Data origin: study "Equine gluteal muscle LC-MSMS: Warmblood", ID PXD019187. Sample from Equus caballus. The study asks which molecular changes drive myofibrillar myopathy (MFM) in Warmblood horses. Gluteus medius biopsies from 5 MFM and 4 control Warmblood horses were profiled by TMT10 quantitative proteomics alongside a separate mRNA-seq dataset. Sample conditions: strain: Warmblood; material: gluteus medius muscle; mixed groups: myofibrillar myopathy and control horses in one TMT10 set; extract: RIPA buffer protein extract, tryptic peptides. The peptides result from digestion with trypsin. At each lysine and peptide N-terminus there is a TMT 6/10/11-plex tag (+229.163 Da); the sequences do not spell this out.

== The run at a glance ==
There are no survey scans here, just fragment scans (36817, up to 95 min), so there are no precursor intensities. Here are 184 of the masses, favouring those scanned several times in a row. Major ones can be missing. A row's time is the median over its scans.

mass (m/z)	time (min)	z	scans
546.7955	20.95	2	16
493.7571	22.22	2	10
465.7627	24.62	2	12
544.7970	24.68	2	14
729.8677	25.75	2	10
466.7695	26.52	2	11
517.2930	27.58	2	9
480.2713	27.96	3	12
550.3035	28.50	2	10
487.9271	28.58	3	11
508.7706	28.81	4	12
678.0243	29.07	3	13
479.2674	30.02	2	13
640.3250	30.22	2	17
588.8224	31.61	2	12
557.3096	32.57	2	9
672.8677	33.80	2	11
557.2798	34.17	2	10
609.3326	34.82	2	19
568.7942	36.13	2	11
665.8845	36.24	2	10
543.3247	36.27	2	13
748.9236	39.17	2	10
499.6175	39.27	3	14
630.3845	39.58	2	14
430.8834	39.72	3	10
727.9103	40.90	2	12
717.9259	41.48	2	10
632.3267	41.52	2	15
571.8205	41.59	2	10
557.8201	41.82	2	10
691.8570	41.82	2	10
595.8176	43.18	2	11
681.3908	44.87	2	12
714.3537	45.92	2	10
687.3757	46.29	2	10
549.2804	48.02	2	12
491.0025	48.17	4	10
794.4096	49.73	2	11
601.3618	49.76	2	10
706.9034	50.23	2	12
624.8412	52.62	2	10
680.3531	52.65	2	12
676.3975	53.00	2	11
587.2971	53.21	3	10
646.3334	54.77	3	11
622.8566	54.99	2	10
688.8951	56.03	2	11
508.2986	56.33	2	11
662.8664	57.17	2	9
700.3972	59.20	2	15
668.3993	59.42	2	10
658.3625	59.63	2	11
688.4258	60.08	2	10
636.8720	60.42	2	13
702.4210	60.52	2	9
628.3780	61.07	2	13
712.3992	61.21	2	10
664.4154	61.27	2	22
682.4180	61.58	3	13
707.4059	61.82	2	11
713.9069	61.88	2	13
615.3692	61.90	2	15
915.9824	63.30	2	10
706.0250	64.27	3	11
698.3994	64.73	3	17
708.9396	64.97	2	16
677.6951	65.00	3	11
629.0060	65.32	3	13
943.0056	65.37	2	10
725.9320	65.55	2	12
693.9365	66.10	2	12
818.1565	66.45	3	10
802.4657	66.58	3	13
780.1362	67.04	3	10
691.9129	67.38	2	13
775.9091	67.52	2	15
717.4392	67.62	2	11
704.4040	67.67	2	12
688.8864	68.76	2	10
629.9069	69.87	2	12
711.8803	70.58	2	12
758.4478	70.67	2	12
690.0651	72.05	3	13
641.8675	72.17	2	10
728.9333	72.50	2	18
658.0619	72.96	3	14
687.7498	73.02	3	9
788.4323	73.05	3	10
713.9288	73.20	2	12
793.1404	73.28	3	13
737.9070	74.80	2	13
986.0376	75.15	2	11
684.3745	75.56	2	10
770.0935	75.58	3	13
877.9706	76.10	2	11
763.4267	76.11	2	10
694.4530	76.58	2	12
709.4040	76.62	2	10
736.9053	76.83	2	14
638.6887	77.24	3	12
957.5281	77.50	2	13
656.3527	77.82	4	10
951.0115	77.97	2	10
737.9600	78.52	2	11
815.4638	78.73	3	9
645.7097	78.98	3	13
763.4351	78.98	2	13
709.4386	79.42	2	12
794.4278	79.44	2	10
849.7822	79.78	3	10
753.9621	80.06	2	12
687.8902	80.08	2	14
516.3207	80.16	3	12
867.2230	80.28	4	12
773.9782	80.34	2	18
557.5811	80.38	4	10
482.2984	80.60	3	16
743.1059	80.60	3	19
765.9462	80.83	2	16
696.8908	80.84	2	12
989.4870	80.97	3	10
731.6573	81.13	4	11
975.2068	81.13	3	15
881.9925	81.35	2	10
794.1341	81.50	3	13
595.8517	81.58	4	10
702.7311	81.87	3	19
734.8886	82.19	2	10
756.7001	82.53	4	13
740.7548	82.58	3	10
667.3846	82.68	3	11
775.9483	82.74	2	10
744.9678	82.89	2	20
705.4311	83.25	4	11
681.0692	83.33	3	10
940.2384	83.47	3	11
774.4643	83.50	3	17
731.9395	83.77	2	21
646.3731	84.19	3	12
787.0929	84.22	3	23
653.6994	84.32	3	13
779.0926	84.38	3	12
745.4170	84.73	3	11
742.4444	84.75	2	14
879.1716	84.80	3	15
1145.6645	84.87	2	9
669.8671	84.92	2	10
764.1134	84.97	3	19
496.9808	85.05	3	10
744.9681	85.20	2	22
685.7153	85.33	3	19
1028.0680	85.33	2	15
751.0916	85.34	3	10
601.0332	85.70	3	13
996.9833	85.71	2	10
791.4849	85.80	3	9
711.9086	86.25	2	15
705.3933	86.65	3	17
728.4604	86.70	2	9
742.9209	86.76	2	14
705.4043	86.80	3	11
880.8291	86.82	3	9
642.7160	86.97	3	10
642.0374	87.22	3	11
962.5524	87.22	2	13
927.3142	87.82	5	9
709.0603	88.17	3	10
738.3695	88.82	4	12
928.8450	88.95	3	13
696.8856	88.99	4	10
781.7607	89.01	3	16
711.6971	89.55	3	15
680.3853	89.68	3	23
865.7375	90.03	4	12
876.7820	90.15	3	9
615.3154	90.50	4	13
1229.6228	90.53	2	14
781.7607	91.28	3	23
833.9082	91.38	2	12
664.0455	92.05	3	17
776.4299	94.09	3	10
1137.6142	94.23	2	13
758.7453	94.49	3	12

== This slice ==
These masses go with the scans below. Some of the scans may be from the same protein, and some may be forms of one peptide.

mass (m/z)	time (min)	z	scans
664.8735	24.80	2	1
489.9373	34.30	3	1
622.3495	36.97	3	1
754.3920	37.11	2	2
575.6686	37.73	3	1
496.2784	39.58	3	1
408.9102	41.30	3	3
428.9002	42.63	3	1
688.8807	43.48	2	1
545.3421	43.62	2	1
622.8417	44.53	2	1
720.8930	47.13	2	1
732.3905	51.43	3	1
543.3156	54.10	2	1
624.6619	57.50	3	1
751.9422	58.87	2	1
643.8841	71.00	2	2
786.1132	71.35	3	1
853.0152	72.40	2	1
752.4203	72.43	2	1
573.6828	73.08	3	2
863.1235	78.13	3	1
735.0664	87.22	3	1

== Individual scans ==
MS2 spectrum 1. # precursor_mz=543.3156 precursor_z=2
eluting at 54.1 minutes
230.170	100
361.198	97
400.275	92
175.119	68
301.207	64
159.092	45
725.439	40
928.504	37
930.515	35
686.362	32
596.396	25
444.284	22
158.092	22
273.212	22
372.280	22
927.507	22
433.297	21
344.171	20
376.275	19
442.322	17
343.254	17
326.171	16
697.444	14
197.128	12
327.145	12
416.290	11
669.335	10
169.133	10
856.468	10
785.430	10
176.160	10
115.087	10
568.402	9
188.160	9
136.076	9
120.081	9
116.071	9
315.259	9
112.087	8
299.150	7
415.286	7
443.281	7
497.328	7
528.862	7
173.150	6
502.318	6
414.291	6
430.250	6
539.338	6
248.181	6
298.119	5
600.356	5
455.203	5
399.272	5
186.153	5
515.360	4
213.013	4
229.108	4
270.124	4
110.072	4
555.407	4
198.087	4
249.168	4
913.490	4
Annotation:
  175.119 y1 +R
  361.198 y2 +W
  686.362 y5 +PVE
  785.430 y6 +V
  301.207 b1 +A
  400.275 b2 +V
  497.328 b3 +P
  596.396 b4 +V
  725.439 b5 +E
  158.092 y1-NH3
  344.171 y2-NH3
  669.335 y5-NH3
  273.212 a1
  372.280 a2
  568.402 a4
  697.444 a5
  169.133 internal-VP-CO
  197.128 internal-VP
  326.171 internal-PVE
  112.087 imm(R-NH3)
  159.092 imm(W)
  230.170 cleaved tag
Best hit: AVPVEWR
How sure: almost certain
Protein: Obscurin (OBSCN, F6WQX2)

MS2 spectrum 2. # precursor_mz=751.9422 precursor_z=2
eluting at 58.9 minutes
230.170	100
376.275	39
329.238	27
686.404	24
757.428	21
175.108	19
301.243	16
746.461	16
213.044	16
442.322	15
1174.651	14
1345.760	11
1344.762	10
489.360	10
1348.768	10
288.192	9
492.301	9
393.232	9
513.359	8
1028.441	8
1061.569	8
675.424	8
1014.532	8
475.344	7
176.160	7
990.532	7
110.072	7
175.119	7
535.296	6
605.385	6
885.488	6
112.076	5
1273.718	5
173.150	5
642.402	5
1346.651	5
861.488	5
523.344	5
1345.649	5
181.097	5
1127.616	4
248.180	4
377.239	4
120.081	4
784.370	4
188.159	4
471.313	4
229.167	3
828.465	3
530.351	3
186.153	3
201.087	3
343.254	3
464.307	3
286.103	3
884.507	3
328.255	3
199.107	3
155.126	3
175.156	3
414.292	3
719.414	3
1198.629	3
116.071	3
Annotation:
  376.275 y1 +K
  489.360 y2 +I
  675.424 y4 +GE
  746.461 y5 +A
  861.488 y6 +D
  990.532 y7 +E
  1061.569 y8 +A
  1174.651 y9 +L
  329.238 b1 +V
  442.322 b2 +L
  513.359 b3 +A
  642.402 b4 +E
  757.428 b5 +D
  828.465 b6 +A
  885.488 b7 +G
  1014.532 b8 +E
  1127.616 b9 +I
  301.243 a1
  230.170 cleaved tag
Best hit: VLAEDAGEIK
How sure: almost certain
Protein: Obscurin (OBSCN, F6WQX2)

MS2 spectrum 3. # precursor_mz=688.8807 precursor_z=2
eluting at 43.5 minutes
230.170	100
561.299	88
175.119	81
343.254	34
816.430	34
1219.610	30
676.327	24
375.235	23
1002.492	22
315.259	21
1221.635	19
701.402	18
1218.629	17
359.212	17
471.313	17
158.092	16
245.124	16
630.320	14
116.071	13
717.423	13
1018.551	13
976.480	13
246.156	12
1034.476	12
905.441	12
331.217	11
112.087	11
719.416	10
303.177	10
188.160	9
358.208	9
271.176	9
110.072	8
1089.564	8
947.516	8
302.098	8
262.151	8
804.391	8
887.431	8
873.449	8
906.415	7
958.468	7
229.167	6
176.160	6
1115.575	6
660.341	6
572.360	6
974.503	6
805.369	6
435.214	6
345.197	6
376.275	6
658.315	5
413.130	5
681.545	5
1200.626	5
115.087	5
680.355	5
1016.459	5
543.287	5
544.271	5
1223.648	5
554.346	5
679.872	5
Annotation:
  175.119 y1 +R
  717.423 y7
  947.516 y9 +TE
  1018.551 y10 +A
  359.212 b1 +E
  660.341 b4 +ATE
  804.391 b6 +GS
  905.441 b7 +T
  976.480 b8 +A
  1089.564 b9 +I
  158.092 y1-NH3
  271.176 y2-NH3
  887.431 b7-H2O
  958.468 b8-H2O
  331.217 a1
  679.872 parent-H2O++
  112.087 imm(R-NH3)
  230.170 cleaved tag
Best hit: EATEGSTAILR
How sure: almost certain
Protein: Obscurin (OBSCN, F6WQX2)

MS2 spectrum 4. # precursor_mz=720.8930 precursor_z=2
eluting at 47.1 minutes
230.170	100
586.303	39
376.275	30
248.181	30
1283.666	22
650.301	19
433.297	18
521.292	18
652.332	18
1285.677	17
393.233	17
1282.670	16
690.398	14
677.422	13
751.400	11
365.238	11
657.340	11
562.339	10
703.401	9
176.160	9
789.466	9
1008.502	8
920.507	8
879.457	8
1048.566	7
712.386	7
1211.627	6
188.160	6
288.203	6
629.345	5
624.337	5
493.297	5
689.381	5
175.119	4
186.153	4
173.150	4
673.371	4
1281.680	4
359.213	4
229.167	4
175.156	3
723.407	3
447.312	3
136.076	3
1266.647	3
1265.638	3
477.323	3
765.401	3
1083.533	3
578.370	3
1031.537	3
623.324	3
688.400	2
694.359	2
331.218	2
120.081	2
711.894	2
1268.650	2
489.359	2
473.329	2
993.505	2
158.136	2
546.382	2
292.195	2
Annotation:
  376.275 y1 +K
  433.297 y2 +G
  562.339 y3 +E
  690.398 y4 +Q
  789.466 y5 +V
  920.507 y6 +M
  1048.566 y7 +Q
  393.233 b1 +Y
  521.292 b2 +Q
  652.332 b3 +M
  751.400 b4 +V
  879.457 b5 +Q
  1008.502 b6 +E
  673.371 y4-NH3
  1031.537 y7-NH3
  365.238 a1
  493.297 a2
  624.337 a3
  723.407 a4
  711.894 parent-H2O++
  712.386 parent-NH3++
  136.076 imm(Y)
  230.170 cleaved tag
Best hit: YQMVQEGK
How sure: almost certain
Protein: Obscurin (OBSCN, F6WQX2)
Probably mixed in: EYTAAVEAK, charge 2, m/z 720.41; its peaks: y2 447.312, b3 623.324, b4 694.359, b5 765.401, b7 993.505

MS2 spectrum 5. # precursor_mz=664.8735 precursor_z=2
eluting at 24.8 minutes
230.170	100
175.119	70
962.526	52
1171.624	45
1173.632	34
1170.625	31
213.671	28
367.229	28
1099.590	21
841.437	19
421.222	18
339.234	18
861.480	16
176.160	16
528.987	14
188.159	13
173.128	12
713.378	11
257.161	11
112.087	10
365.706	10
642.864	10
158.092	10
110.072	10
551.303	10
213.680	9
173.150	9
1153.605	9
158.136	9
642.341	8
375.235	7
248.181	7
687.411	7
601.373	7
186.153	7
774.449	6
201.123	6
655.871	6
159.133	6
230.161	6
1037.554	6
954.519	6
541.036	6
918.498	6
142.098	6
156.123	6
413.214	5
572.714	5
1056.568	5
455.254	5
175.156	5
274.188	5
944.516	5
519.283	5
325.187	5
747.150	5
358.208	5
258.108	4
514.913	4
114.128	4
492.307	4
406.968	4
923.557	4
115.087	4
Annotation:
  175.119 y1 +R
  274.188 y2 +V
  375.235 y3 +T
  687.411 y6 +AQL
  774.449 y7 +S
  861.480 y8 +S
  962.526 y9 +T
  367.229 b1 +H
  642.341 b4 +TSS
  713.378 b5 +A
  841.437 b6 +Q
  421.222 b6++
  954.519 b7 +L
  158.092 y1-NH3
  257.161 y2-NH3
  358.208 y3-NH3
  944.516 y9-H2O
  1037.554 b8-H2O
  519.283 b8-H2O++
  339.234 a1
  655.871 parent-H2O++
  110.072 imm(H)
  112.087 imm(R-NH3)
  230.170 cleaved tag
Best hit: HTSSAQLTVR
How sure: almost certain
Protein: Obscurin (OBSCN, F6WQX2)

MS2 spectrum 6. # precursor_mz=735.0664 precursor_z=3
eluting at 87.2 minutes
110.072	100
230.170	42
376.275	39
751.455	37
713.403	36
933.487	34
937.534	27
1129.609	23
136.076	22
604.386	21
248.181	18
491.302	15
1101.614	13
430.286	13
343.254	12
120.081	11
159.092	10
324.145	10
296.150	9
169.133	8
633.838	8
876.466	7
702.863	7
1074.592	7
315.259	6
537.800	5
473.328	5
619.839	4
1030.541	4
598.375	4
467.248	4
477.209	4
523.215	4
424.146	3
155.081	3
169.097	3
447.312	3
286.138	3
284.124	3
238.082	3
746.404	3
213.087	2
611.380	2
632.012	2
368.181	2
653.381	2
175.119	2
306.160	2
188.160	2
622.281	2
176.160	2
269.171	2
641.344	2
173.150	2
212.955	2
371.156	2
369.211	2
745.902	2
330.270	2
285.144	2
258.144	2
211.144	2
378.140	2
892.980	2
Annotation:
  376.275 y1 +K
  491.302 y2 +D
  604.386 y3 +L
  751.455 y4 +F
  937.534 y5 +W
  1074.592 y6 +H
  537.800 y6++
  745.902 y10++
  343.254 b1 +I
  430.286 b2 +S
  598.375 b4 +PA
  713.403 b5 +D
  876.466 b6 +Y
  933.487 b7 +G
  1030.541 b8 +P
  1129.609 b9 +V
  633.838 b10++ +H
  315.259 a1
  1101.614 a9
  155.081 internal-GP
  169.097 internal-PA
  284.124 internal-PAD
  296.150 internal-HW-CO
  324.145 internal-HW
  371.156 internal-SPAD
  110.072 imm(H)
  120.081 imm(F)
  136.076 imm(Y)
  159.092 imm(W)
  230.170 cleaved tag
  746.404 y10++ isotope
Best hit: ISPADYGPVHWFLDK
How sure: almost certain
Protein: Obscurin (OBSCN, F6WQX2)

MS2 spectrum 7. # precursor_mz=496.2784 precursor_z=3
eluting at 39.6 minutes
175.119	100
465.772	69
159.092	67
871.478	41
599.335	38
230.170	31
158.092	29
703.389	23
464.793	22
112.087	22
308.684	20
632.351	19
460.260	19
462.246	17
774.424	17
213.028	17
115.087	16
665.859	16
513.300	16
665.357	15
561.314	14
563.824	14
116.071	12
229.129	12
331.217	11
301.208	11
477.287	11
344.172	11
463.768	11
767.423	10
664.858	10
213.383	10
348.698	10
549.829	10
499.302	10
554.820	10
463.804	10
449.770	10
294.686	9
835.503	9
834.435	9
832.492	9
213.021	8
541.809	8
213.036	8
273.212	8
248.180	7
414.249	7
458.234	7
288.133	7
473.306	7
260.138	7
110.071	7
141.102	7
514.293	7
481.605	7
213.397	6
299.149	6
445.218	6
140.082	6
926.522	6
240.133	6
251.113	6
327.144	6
Annotation:
  175.119 y1 +R
  462.246 y3 +TW
  561.314 y4 +V
  632.351 y5 +A
  703.389 y6 +A
  774.424 y7 +A
  871.478 y8 +P
  514.293 y9++ +R
  331.217 b1 +T
  460.260 b2 +E
  308.684 b3++ +R
  926.522 b7
  463.768 b7++
  513.300 b8++ +V
  563.824 b9++ +T
  158.092 y1-NH3
  344.172 y2-NH3
  445.218 y3-NH3
  599.335 b3-NH3
  348.698 b4-NH3++
  767.423 b5-NH3
  554.820 b9-H2O++
  240.133 internal-PAA
  260.138 internal-TW-CO
  288.133 internal-TW
  458.234 internal-AVTW
  112.087 imm(R-NH3)
  159.092 imm(W)
  230.170 cleaved tag
Best hit: TERPAAAVTWR
How sure: almost certain
Protein: Obscurin (OBSCN, F6WQX2)

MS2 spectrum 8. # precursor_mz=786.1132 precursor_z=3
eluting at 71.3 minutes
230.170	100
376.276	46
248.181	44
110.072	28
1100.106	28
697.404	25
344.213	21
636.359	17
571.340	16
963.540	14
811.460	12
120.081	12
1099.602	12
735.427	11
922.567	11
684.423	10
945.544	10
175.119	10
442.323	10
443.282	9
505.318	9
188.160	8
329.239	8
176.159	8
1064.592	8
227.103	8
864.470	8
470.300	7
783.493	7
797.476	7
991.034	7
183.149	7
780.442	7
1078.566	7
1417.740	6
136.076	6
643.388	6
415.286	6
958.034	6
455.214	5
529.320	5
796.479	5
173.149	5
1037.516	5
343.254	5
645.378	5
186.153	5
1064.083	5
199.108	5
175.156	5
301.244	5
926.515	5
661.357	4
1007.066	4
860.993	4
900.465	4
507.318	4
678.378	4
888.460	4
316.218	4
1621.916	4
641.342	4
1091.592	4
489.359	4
Annotation:
  376.276 y1 +K
  505.318 y2 +E
  636.359 y3 +M
  735.427 y4 +V
  864.470 y5 +E
  963.540 y6 +V
  1078.566 y7 +D
  1417.740 y10 +PLE
  1007.066 y15++
  344.213 b1 +N
  443.282 b2 +V
  571.340 b3 +Q
  684.423 b4 +I
  783.493 b5 +V
  470.300 b6++ +R
  697.404 b10++
  1621.916 b12 +VE
  811.460 b12++
  860.993 b13++ +V
  926.515 b14++ +M
  991.034 b15++ +E
  922.567 b6-NH3
  316.218 a1
  415.286 a2
  780.442 parent-NH3+++
  455.214 internal-PLED
  230.170 cleaved tag
Best hit: NVQIVRPLEDVEVMEK
How sure: almost certain
Protein: Obscurin (OBSCN, F6WQX2)

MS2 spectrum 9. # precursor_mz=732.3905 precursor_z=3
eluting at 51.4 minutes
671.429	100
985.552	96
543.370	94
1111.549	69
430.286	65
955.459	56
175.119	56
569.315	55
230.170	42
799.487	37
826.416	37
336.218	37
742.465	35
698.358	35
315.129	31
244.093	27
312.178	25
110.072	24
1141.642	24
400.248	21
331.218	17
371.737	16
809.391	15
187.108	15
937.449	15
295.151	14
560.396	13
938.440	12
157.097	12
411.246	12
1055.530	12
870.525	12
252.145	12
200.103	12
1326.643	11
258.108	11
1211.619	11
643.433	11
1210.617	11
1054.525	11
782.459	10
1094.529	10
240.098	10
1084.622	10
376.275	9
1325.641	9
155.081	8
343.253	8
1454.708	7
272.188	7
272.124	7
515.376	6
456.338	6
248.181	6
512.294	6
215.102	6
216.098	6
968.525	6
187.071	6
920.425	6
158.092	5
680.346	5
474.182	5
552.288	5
Annotation:
  175.119 y1 +R
  312.178 y2 +H
  411.246 y3 +V
  512.294 y4 +T
  569.315 y5 +G
  698.358 y6 +E
  826.416 y7 +Q
  955.459 y8 +E
  1054.525 y9 +V
  1111.549 y10 +G
  1210.617 y11 +V
  1325.641 y12 +D
  331.218 b1 +T
  430.286 b2 +V
  543.370 b3 +L
  671.429 b4 +Q
  742.465 b5 +A
  799.487 b6 +G
  870.525 b7 +A
  985.552 b8 +D
  1084.622 b9 +V
  1141.642 b10 +G
  158.092 y1-NH3
  295.151 y2-NH3
  552.288 y5-NH3
  680.346 y6-H2O
  809.391 y7-NH3
  937.449 y8-H2O
  938.440 y8-NH3
  1094.529 y10-NH3
  782.459 b6-NH3
  968.525 b8-NH3
  515.376 a3
  643.433 a4
  157.097 internal-VG
  187.071 internal-AD
  187.108 internal-DV-CO
  200.103 internal-QA
  215.102 internal-DV
  240.098 internal-EQ-H2O
  244.093 internal-GAD
  258.108 internal-EQ
  272.124 internal-DVG
  315.129 internal-QEG
  110.072 imm(H)
  230.170 cleaved tag
  1055.530 y9 isotope
  1211.619 y11 isotope
  1326.643 y12 isotope
Best hit: TVLQAGADVGVEQEGTVHR
How sure: almost certain
Protein: Obscurin (OBSCN, F6WQX2)

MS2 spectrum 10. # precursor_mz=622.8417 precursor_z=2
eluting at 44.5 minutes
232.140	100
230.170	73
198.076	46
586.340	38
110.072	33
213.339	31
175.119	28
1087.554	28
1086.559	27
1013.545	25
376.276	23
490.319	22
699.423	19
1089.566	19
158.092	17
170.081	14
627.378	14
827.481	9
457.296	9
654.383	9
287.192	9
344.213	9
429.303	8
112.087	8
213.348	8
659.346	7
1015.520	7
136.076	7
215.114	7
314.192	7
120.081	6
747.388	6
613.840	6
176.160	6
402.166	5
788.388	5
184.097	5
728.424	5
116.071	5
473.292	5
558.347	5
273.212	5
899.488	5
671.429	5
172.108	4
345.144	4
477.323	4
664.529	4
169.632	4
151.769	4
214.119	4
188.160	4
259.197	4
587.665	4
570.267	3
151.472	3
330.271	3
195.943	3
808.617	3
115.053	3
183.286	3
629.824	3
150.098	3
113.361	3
Annotation:
  175.119 y1 +R
  232.140 y2 +G
  659.346 y6
  788.388 y7 +E
  287.192 b1 +G
  344.213 b2 +G
  457.296 b3 +L
  586.340 b4 +E
  699.423 b5 +L
  827.481 b6 +Q
  1013.545 b8 +AD
  158.092 y1-NH3
  215.114 y2-NH3
  259.197 a1
  429.303 a3
  558.347 a4
  671.429 a5
  613.840 parent-H2O++
  112.087 imm(R-NH3)
  230.170 cleaved tag
Best hit: GGLELQADGR
How sure: almost certain
Protein: Obscurin (OBSCN, F6WQX2)

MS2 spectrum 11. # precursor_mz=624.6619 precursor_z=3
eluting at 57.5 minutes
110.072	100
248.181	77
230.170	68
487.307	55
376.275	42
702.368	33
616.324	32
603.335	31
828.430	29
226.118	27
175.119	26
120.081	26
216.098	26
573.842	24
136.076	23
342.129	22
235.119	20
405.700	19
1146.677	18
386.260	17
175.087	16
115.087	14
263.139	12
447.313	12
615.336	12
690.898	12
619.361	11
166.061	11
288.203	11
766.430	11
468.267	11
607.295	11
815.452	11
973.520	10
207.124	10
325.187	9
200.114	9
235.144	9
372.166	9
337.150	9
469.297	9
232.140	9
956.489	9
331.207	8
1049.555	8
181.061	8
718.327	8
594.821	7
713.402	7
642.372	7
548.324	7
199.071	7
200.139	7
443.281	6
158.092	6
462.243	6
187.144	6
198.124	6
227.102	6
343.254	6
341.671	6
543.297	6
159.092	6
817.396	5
Annotation:
  175.119 y1 +R
  232.140 y2 +G
  331.207 y3 +V
  468.267 y4 +H
  615.336 y5 +F
  702.368 y6 +S
  815.452 y7 +I
  973.520 y9 +GT
  386.260 b2 +GV
  487.307 b3 +T
  713.402 b5 +PE
  828.430 b6 +D
  956.489 b8 +AG
  158.092 y1-NH3
  469.297 b3-H2O
  342.129 internal-PED
  372.166 internal-SFH
  110.072 imm(H)
  120.081 imm(F)
  230.170 cleaved tag
Best hit: GVTPEDAGTISFHVGR
How sure: almost certain
Protein: Obscurin (OBSCN, F6WQX2)

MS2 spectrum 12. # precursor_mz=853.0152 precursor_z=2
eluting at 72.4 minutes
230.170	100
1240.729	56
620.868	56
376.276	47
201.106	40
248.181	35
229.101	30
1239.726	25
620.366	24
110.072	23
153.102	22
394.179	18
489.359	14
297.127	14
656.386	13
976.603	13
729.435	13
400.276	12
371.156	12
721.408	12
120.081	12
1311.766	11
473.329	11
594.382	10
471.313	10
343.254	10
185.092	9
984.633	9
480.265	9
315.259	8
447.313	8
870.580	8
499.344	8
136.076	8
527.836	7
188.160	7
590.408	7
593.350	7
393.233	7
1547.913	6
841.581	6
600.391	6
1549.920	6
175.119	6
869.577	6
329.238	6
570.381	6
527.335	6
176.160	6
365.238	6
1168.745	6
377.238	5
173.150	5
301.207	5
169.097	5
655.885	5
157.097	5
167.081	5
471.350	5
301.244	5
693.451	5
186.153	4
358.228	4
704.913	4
Annotation:
  376.276 y1 +K
  447.313 y2 +A
  594.382 y3 +F
  693.451 y4 +V
  976.603 y7 +PSV
  343.254 b1 +L
  400.276 b2 +G
  499.344 b3 +V
  600.391 b4 +T
  729.435 b5 +E
  315.259 a1
  471.350 a3
  120.081 imm(F)
  230.170 cleaved tag
Best hit: LGVTEPSVVFAK
How sure: almost certain
Protein: Obscurin (OBSCN, F6WQX2)

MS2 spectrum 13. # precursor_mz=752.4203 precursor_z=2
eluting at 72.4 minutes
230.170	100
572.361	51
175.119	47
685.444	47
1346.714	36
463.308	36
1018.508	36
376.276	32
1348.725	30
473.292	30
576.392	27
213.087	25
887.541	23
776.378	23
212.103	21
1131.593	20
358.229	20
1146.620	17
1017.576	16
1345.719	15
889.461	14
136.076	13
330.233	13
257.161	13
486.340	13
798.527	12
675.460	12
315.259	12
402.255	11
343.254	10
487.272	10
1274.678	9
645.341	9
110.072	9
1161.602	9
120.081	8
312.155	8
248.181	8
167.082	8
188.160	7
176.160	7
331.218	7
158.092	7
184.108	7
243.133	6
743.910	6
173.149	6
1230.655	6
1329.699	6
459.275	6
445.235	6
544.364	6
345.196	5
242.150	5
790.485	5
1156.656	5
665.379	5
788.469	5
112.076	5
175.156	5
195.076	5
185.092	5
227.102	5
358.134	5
Annotation:
  175.119 y1 +R
  486.340 y4 +LVV
  1017.576 y9
  1146.620 y10 +E
  358.229 b1 +Q
  487.272 b2 +E
  645.341 b4 +GT
  776.378 b5 +M
  889.461 b6 +L
  1018.508 b7 +E
  1131.593 b8 +L
  1230.655 b9 +V
  158.092 y1-NH3
  257.161 y2-NH3
  330.233 a1
  459.275 a2
  743.910 parent-NH3++
  230.170 cleaved tag
Best hit: QEGTMLELVVR
How sure: almost certain
Protein: Obscurin (OBSCN, F6WQX2)

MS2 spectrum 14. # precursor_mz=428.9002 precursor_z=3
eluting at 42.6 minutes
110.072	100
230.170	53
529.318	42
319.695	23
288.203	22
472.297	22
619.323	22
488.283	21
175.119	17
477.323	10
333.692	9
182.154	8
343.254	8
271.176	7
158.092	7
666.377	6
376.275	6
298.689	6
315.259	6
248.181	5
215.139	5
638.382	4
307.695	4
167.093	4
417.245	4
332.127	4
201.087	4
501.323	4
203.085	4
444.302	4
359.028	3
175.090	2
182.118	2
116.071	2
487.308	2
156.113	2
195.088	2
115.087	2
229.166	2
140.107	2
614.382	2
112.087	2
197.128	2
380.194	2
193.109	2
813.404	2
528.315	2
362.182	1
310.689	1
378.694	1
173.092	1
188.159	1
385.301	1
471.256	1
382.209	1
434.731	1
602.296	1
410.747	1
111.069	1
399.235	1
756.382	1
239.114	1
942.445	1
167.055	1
Annotation:
  175.119 y1 +R
  288.203 y2 +L
  417.245 y3 +E
  488.283 y4 +A
  619.323 y5 +M
  756.382 y6 +H
  378.694 y6++
  813.404 y7 +G
  942.445 y8 +E
  343.254 b1 +L
  472.297 b2 +E
  529.318 b3 +G
  666.377 b4 +H
  333.692 b4++
  434.731 b6++ +MA
  158.092 y1-NH3
  271.176 y2-NH3
  399.235 y3-H2O
  471.256 y4-NH3
  602.296 y5-NH3
  315.259 a1
  444.302 a2
  501.323 a3
  638.382 a4
  167.093 internal-GH-CO
  173.092 internal-AE-CO
  175.090 internal-MA-CO
  195.088 internal-GH
  201.087 internal-AE
  203.085 internal-MA
  332.127 internal-MAE
  110.072 imm(H)
  112.087 imm(R-NH3)
  230.170 cleaved tag
Best hit: LEGHMAELR
How sure: almost certain
Protein: Obscurin (OBSCN, F6WQX2)

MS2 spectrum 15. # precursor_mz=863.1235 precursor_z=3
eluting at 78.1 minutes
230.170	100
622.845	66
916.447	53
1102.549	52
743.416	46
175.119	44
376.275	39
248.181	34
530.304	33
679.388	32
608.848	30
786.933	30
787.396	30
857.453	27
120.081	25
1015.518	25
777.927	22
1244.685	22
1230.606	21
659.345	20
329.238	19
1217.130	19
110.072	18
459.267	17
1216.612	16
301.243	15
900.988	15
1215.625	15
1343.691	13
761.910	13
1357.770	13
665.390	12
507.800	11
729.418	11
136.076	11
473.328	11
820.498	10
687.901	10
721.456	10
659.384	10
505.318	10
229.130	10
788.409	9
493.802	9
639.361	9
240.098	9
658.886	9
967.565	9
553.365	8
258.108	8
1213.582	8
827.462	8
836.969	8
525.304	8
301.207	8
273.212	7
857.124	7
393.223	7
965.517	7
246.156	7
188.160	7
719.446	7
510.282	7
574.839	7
Annotation:
  175.119 y1 +R
  246.156 y2 +A
  459.267 y5 +GGV
  530.304 y6 +A
  659.345 y7 +E
  916.447 y9 +EQ
  1015.518 y10 +V
  1102.549 y11 +S
  1230.606 y12 +Q
  1343.691 y13 +L
  301.207 b1 +A
  507.800 b7++
  1244.685 b9 +TE
  622.845 b9++
  1357.770 b10 +L
  679.388 b10++
  743.416 b11++ +Q
  786.933 b12++ +S
  900.988 b14++ +VE
  229.130 y2-NH3
  1213.582 y12-NH3
  553.365 b3-NH3
  721.456 b5-NH3
  777.927 b12-H2O++
  827.462 b13-H2O++
  273.212 a1
  857.124 parent-H2O+++
  857.453 parent-NH3+++
  240.098 internal-EQ-H2O
  258.108 internal-EQ
  120.081 imm(F)
  230.170 cleaved tag
Best hit: ALRPAFETELQSVEQEAGGVAR
How sure: almost certain
Protein: Obscurin (OBSCN, F6WQX2)

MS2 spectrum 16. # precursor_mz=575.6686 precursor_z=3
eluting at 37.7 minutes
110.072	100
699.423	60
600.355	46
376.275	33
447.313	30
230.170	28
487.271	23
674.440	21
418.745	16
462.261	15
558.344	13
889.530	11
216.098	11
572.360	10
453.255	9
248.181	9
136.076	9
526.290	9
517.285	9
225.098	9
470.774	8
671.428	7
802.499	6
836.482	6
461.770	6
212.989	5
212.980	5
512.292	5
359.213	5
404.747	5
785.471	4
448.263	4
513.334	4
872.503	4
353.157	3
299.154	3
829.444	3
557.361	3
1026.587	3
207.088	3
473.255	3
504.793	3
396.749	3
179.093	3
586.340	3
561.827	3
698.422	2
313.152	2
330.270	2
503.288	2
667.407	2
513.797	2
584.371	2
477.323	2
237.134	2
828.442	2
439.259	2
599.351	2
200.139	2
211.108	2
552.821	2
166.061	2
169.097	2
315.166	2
Annotation:
  376.275 y1 +K
  447.313 y2 +A
  674.440 y4 +VQ
  802.499 y5 +Q
  889.530 y6 +S
  1026.587 y7 +H
  513.797 y7++
  359.213 b1 +E
  487.271 b2 +Q
  600.355 b3 +L
  699.423 b4 +V
  836.482 b5 +H
  418.745 b5++
  462.261 b6++ +S
  526.290 b7++ +Q
  557.361 y3-H2O
  558.344 y3-NH3
  785.471 y5-NH3
  872.503 y6-NH3
  504.793 y7-H2O++
  453.255 b6-H2O++
  517.285 b7-H2O++
  572.360 a3
  671.428 a4
  207.088 internal-HS-H2O
  216.098 internal-SQ
  225.098 internal-HS
  237.134 internal-VH
  315.166 internal-SQV
  353.157 internal-HSQ
  110.072 imm(H)
  230.170 cleaved tag
Best hit: EQLVHSQVQAK
How sure: almost certain
Protein: Obscurin (OBSCN, F6WQX2)

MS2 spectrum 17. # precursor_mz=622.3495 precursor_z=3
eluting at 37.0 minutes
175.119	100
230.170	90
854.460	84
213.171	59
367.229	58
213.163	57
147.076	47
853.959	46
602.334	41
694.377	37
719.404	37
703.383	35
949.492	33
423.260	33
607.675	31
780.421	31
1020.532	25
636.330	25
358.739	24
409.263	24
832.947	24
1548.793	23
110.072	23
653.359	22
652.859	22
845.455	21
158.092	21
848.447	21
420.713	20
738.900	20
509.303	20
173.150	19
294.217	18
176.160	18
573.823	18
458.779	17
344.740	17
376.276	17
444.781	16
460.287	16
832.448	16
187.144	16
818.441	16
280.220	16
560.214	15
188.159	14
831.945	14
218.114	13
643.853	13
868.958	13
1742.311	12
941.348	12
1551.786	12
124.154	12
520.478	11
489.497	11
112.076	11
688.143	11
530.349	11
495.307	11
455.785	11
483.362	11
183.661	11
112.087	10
Annotation:
  175.119 y1 +R
  460.287 y4 +ATL
  719.404 y7 +GTT
  848.447 y8 +E
  949.492 y9 +T
  1020.532 y10 +A
  294.217 b1++ +K
  358.739 b2++ +E
  423.260 b3++ +E
  458.779 b4++ +A
  509.303 b5++ +T
  573.823 b6++ +E
  602.334 b7++ +G
  652.859 b8++ +T
  703.383 b9++ +T
  738.900 b10++ +A
  158.092 y1-NH3
  643.853 b8-H2O++
  694.377 b9-H2O++
  780.421 b11-H2O++
  112.087 imm(R-NH3)
  230.170 cleaved tag
  653.359 b8++ isotope
Best hit: KEEATEGTTATLR
How sure: almost certain
Protein: Obscurin (OBSCN, F6WQX2)

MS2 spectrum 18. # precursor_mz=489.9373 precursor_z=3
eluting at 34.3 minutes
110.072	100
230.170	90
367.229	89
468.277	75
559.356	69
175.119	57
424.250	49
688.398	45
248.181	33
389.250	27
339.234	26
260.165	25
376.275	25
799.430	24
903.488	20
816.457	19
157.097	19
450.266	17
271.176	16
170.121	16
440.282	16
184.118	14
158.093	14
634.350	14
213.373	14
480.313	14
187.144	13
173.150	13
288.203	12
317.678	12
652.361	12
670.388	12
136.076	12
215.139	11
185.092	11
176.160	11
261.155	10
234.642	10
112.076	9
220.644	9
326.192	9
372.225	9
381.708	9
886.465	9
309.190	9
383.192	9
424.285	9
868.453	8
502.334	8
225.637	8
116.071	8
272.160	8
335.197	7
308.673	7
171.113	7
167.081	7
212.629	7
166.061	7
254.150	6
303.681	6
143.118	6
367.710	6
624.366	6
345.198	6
Annotation:
  175.119 y1 +R
  288.203 y2 +L
  389.250 y3 +T
  502.334 y4 +L
  559.356 y5 +G
  688.398 y6 +E
  816.457 y7 +Q
  903.488 y8 +S
  367.229 b1 +H
  184.118 b1++
  468.277 b2 +T
  234.642 b2++
  652.361 b4 +PS
  158.093 y1-NH3
  271.176 y2-NH3
  372.225 y3-NH3
  670.388 y6-H2O
  799.430 y7-NH3
  886.465 y8-NH3
  450.266 b2-H2O
  225.637 b2-H2O++
  634.350 b4-H2O
  317.678 b4-H2O++
  381.708 b5-H2O++
  339.234 a1
  440.282 a2
  624.366 a4
  143.118 internal-GL-CO
  157.097 internal-PS-CO
  167.081 internal-PS-H2O
  171.113 internal-GL
  185.092 internal-PS
  187.144 internal-LT-CO
  215.139 internal-LT
  254.150 internal-GLT-H2O
  272.160 internal-GLT
  110.072 imm(H)
  230.170 cleaved tag
Best hit: HTPSQEGLTLR
How sure: almost certain
Protein: Obscurin (OBSCN, F6WQX2)

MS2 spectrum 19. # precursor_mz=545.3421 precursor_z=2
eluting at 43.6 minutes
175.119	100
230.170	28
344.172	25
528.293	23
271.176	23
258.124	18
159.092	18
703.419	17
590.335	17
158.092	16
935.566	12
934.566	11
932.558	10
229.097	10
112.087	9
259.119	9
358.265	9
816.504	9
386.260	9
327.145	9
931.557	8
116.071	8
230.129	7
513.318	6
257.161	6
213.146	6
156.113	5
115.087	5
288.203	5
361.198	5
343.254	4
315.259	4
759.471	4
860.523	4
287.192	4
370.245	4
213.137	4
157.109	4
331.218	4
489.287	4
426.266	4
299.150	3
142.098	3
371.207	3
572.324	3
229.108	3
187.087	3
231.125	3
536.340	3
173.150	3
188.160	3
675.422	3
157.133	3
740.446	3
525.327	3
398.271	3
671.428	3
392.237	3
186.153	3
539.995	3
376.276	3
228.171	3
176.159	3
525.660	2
Annotation:
  175.119 y1 +R
  759.471 y7
  331.218 b1 +T
  489.287 b3 +SA
  590.335 b4 +T
  703.419 b5 +L
  816.504 b6 +I
  157.109 y1-H2O
  158.092 y1-NH3
  257.161 y2-NH3
  370.245 y3-NH3
  572.324 b4-H2O
  675.422 a5
  536.340 parent-H2O++
  112.087 imm(R-NH3)
  230.170 cleaved tag
Best hit: TSATLIVR
How sure: almost certain
Protein: Obscurin (OBSCN, F6WQX2)

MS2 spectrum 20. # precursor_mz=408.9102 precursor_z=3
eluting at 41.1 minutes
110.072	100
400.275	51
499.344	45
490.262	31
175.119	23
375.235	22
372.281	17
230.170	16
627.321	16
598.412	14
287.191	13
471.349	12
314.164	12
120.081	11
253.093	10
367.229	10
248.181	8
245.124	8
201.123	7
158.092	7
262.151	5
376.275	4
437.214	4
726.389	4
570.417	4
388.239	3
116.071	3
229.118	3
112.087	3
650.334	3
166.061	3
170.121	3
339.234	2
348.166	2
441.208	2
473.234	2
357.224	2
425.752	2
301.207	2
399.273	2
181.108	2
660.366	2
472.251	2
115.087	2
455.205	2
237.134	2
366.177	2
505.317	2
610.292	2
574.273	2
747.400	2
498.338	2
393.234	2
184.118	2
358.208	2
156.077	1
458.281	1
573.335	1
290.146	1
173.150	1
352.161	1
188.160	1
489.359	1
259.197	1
Annotation:
  175.119 y1 +R
  262.151 y2 +S
  375.235 y3 +L
  490.262 y4 +D
  627.321 y5 +H
  314.164 y5++
  726.389 y6 +V
  287.191 b1 +G
  400.275 b2 +L
  499.344 b3 +V
  598.412 b4 +V
  425.752 b6++ +HD
  158.092 y1-NH3
  245.124 y2-NH3
  357.224 y3-H2O
  358.208 y3-NH3
  472.251 y4-H2O
  473.234 y4-NH3
  610.292 y5-NH3
  259.197 a1
  372.281 a2
  471.349 a3
  570.417 a4
  201.123 internal-LS
  229.118 internal-DL
  237.134 internal-VH
  253.093 internal-HD
  352.161 internal-VHD
  366.177 internal-HDL
  110.072 imm(H)
  112.087 imm(R-NH3)
  230.170 cleaved tag
Best hit: GLVVHDLSR
How sure: almost certain
Protein: Obscurin (OBSCN, F6WQX2)

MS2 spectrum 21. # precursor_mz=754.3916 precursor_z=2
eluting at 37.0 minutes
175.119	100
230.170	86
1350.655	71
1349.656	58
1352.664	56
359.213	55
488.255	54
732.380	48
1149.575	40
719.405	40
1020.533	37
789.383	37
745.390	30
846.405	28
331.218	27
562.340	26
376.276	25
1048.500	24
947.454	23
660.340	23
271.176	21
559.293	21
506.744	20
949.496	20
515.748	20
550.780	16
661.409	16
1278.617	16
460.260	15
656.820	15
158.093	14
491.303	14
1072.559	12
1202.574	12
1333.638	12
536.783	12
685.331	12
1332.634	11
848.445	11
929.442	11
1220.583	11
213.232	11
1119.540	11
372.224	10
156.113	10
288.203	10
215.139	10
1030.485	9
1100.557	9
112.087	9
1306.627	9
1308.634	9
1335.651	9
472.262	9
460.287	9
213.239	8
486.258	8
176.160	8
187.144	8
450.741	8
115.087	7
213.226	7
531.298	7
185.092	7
Relative to scan 17, the neutral mass is about 357.26 Da lighter. Shared peaks include scan 17's y1, y4, y7, y8, y9 and y10.
Annotation:
  175.119 y1 +R
  288.203 y2 +L
  460.287 y4 +AT
  719.405 y7 +GTT
  848.445 y8 +E
  949.496 y9 +T
  1020.533 y10 +A
  1149.575 y11 +E
  359.213 b1 +E
  488.255 b2 +E
  559.293 b3 +A
  660.340 b4 +T
  789.383 b5 +E
  846.405 b6 +G
  947.454 b7 +T
  1048.500 b8 +T
  1119.540 b9 +A
  1220.583 b10 +T
  158.093 y1-NH3
  271.176 y2-NH3
  372.224 y3-NH3
  929.442 b7-H2O
  1030.485 b8-H2O
  1202.574 b10-H2O
  331.218 a1
  460.260 a2
  531.298 a3
  745.390 parent-H2O++
  187.144 internal-TL-CO
  215.139 internal-TL
  112.087 imm(R-NH3)
  230.170 cleaved tag
Best hit: EEATEGTTATLR
How sure: almost certain
Protein: Obscurin (OBSCN, F6WQX2)

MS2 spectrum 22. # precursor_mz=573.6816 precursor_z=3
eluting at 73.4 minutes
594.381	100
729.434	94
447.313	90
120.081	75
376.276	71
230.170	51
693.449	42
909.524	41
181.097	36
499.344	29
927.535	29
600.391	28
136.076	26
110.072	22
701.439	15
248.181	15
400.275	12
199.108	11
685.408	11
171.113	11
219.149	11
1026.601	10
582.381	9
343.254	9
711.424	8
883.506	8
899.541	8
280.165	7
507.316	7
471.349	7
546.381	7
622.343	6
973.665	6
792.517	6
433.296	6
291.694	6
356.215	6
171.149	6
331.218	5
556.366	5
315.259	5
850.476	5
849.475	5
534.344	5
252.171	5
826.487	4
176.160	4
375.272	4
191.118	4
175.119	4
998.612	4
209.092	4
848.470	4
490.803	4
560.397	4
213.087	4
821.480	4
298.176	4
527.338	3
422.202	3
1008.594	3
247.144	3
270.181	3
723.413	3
Annotation:
  376.276 y1 +K
  447.313 y2 +A
  594.381 y3 +F
  693.449 y4 +V
  792.517 y5 +V
  343.254 b1 +L
  400.275 b2 +G
  499.344 b3 +V
  600.391 b4 +T
  729.434 b5 +E
  826.487 b6 +P
  927.535 b7 +T
  1026.601 b8 +V
  582.381 b4-H2O
  711.424 b5-H2O
  909.524 b7-H2O
  1008.594 b8-H2O
  315.259 a1
  471.349 a3
  701.439 a5
  899.541 a7
  998.612 a8
  171.113 internal-PT-CO
  181.097 internal-PT-H2O
  199.108 internal-PT
  219.149 internal-VF-CO
  247.144 internal-VF
  280.165 internal-PTV-H2O
  298.176 internal-PTV
  120.081 imm(F)
  230.170 cleaved tag
Best hit: LGVTEPTVVFAK
How sure: almost certain
Protein: Obscurin (OBSCN, F6WQX2)
Probably mixed in: TPVTGYFVDMK, charge 3, m/z 572.65; its peaks: y2 507.316, b3 527.338, y3 622.343, b5 685.408, b6 848.470

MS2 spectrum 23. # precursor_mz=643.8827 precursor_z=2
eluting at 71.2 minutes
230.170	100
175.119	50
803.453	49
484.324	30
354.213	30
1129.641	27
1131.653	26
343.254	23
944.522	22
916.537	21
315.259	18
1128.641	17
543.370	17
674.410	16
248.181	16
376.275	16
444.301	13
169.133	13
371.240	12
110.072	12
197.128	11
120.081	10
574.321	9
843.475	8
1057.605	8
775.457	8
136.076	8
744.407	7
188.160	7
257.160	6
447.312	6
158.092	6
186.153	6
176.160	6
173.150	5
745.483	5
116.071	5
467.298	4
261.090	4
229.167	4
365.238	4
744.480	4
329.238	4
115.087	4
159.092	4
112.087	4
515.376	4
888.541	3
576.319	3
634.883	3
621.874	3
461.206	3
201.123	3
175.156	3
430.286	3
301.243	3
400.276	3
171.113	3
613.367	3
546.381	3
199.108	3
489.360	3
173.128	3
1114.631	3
Annotation:
  175.119 y1 +R
  371.240 y3 +PV
  484.324 y4 +L
  613.367 y5 +E
  744.407 y6 +M
  843.475 y7 +V
  944.522 y8 +T
  343.254 b1 +L
  444.301 b2 +T
  543.370 b3 +V
  674.410 b4 +M
  803.453 b5 +E
  916.537 b6 +L
  158.092 y1-NH3
  257.160 y2-NH3
  354.213 y3-NH3
  467.298 y4-NH3
  315.259 a1
  515.376 a3
  775.457 a5
  888.541 a6
  634.883 parent-H2O++
  169.133 internal-PV-CO
  173.128 internal-TV-CO
  197.128 internal-PV
  201.123 internal-TV
  261.090 internal-ME
  461.206 internal-TVME
  112.087 imm(R-NH3)
  230.170 cleaved tag
Best hit: LTVMELPVR
How sure: almost certain
Protein: Obscurin (OBSCN, F6WQX2)

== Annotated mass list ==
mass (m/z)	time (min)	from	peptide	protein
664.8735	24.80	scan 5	HTSSAQLTVR	OBSCN
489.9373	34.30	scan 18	HTPSQEGLTLR	OBSCN
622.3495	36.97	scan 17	KEEATEGTTATLR	OBSCN
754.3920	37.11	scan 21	EEATEGTTATLR	OBSCN
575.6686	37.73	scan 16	EQLVHSQVQAK	OBSCN
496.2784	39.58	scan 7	TERPAAAVTWR	OBSCN
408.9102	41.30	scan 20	GLVVHDLSR	OBSCN
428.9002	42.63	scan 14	LEGHMAELR	OBSCN
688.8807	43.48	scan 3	EATEGSTAILR	OBSCN
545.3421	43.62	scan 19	TSATLIVR	OBSCN
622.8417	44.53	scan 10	GGLELQADGR	OBSCN
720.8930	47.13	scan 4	YQMVQEGK	OBSCN
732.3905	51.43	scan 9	TVLQAGADVGVEQEGTVHR	OBSCN
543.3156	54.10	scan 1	AVPVEWR	OBSCN
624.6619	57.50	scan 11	GVTPEDAGTISFHVGR	OBSCN
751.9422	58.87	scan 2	VLAEDAGEIK	OBSCN
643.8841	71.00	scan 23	LTVMELPVR	OBSCN
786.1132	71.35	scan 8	NVQIVRPLEDVEVMEK	OBSCN
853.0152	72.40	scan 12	LGVTEPSVVFAK	OBSCN
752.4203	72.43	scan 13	QEGTMLELVVR	OBSCN
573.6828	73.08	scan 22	LGVTEPTVVFAK	OBSCN
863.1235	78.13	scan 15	ALRPAFETELQSVEQEAGGVAR	OBSCN
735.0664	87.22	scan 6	ISPADYGPVHWFLDK	OBSCN

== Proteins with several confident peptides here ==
- Scans 1, 2, 3, 4, 5, 6, 7, 8, 9, 10, 11, 12, 13, 14, 15, 16, 17, 18, 19, 20, 21, 22 and 23: 23 peptides of Obscurin (OBSCN, F6WQX2). These scans cover residues 1154-1165, 1338-1349, 1718-1728, 2250-2258, 2345-2360, 2407-2416, 2562-2580, 2663-2671, 2847-2855, 3084-3094, 3106-3116, 3173-3187, 3379-3389, 3709-3715, 4112-4119, 4133-4143, 4219-4231, 4950-4959, 5049-5056, 5090-5111 and 5245-5270 of its 8977 residues.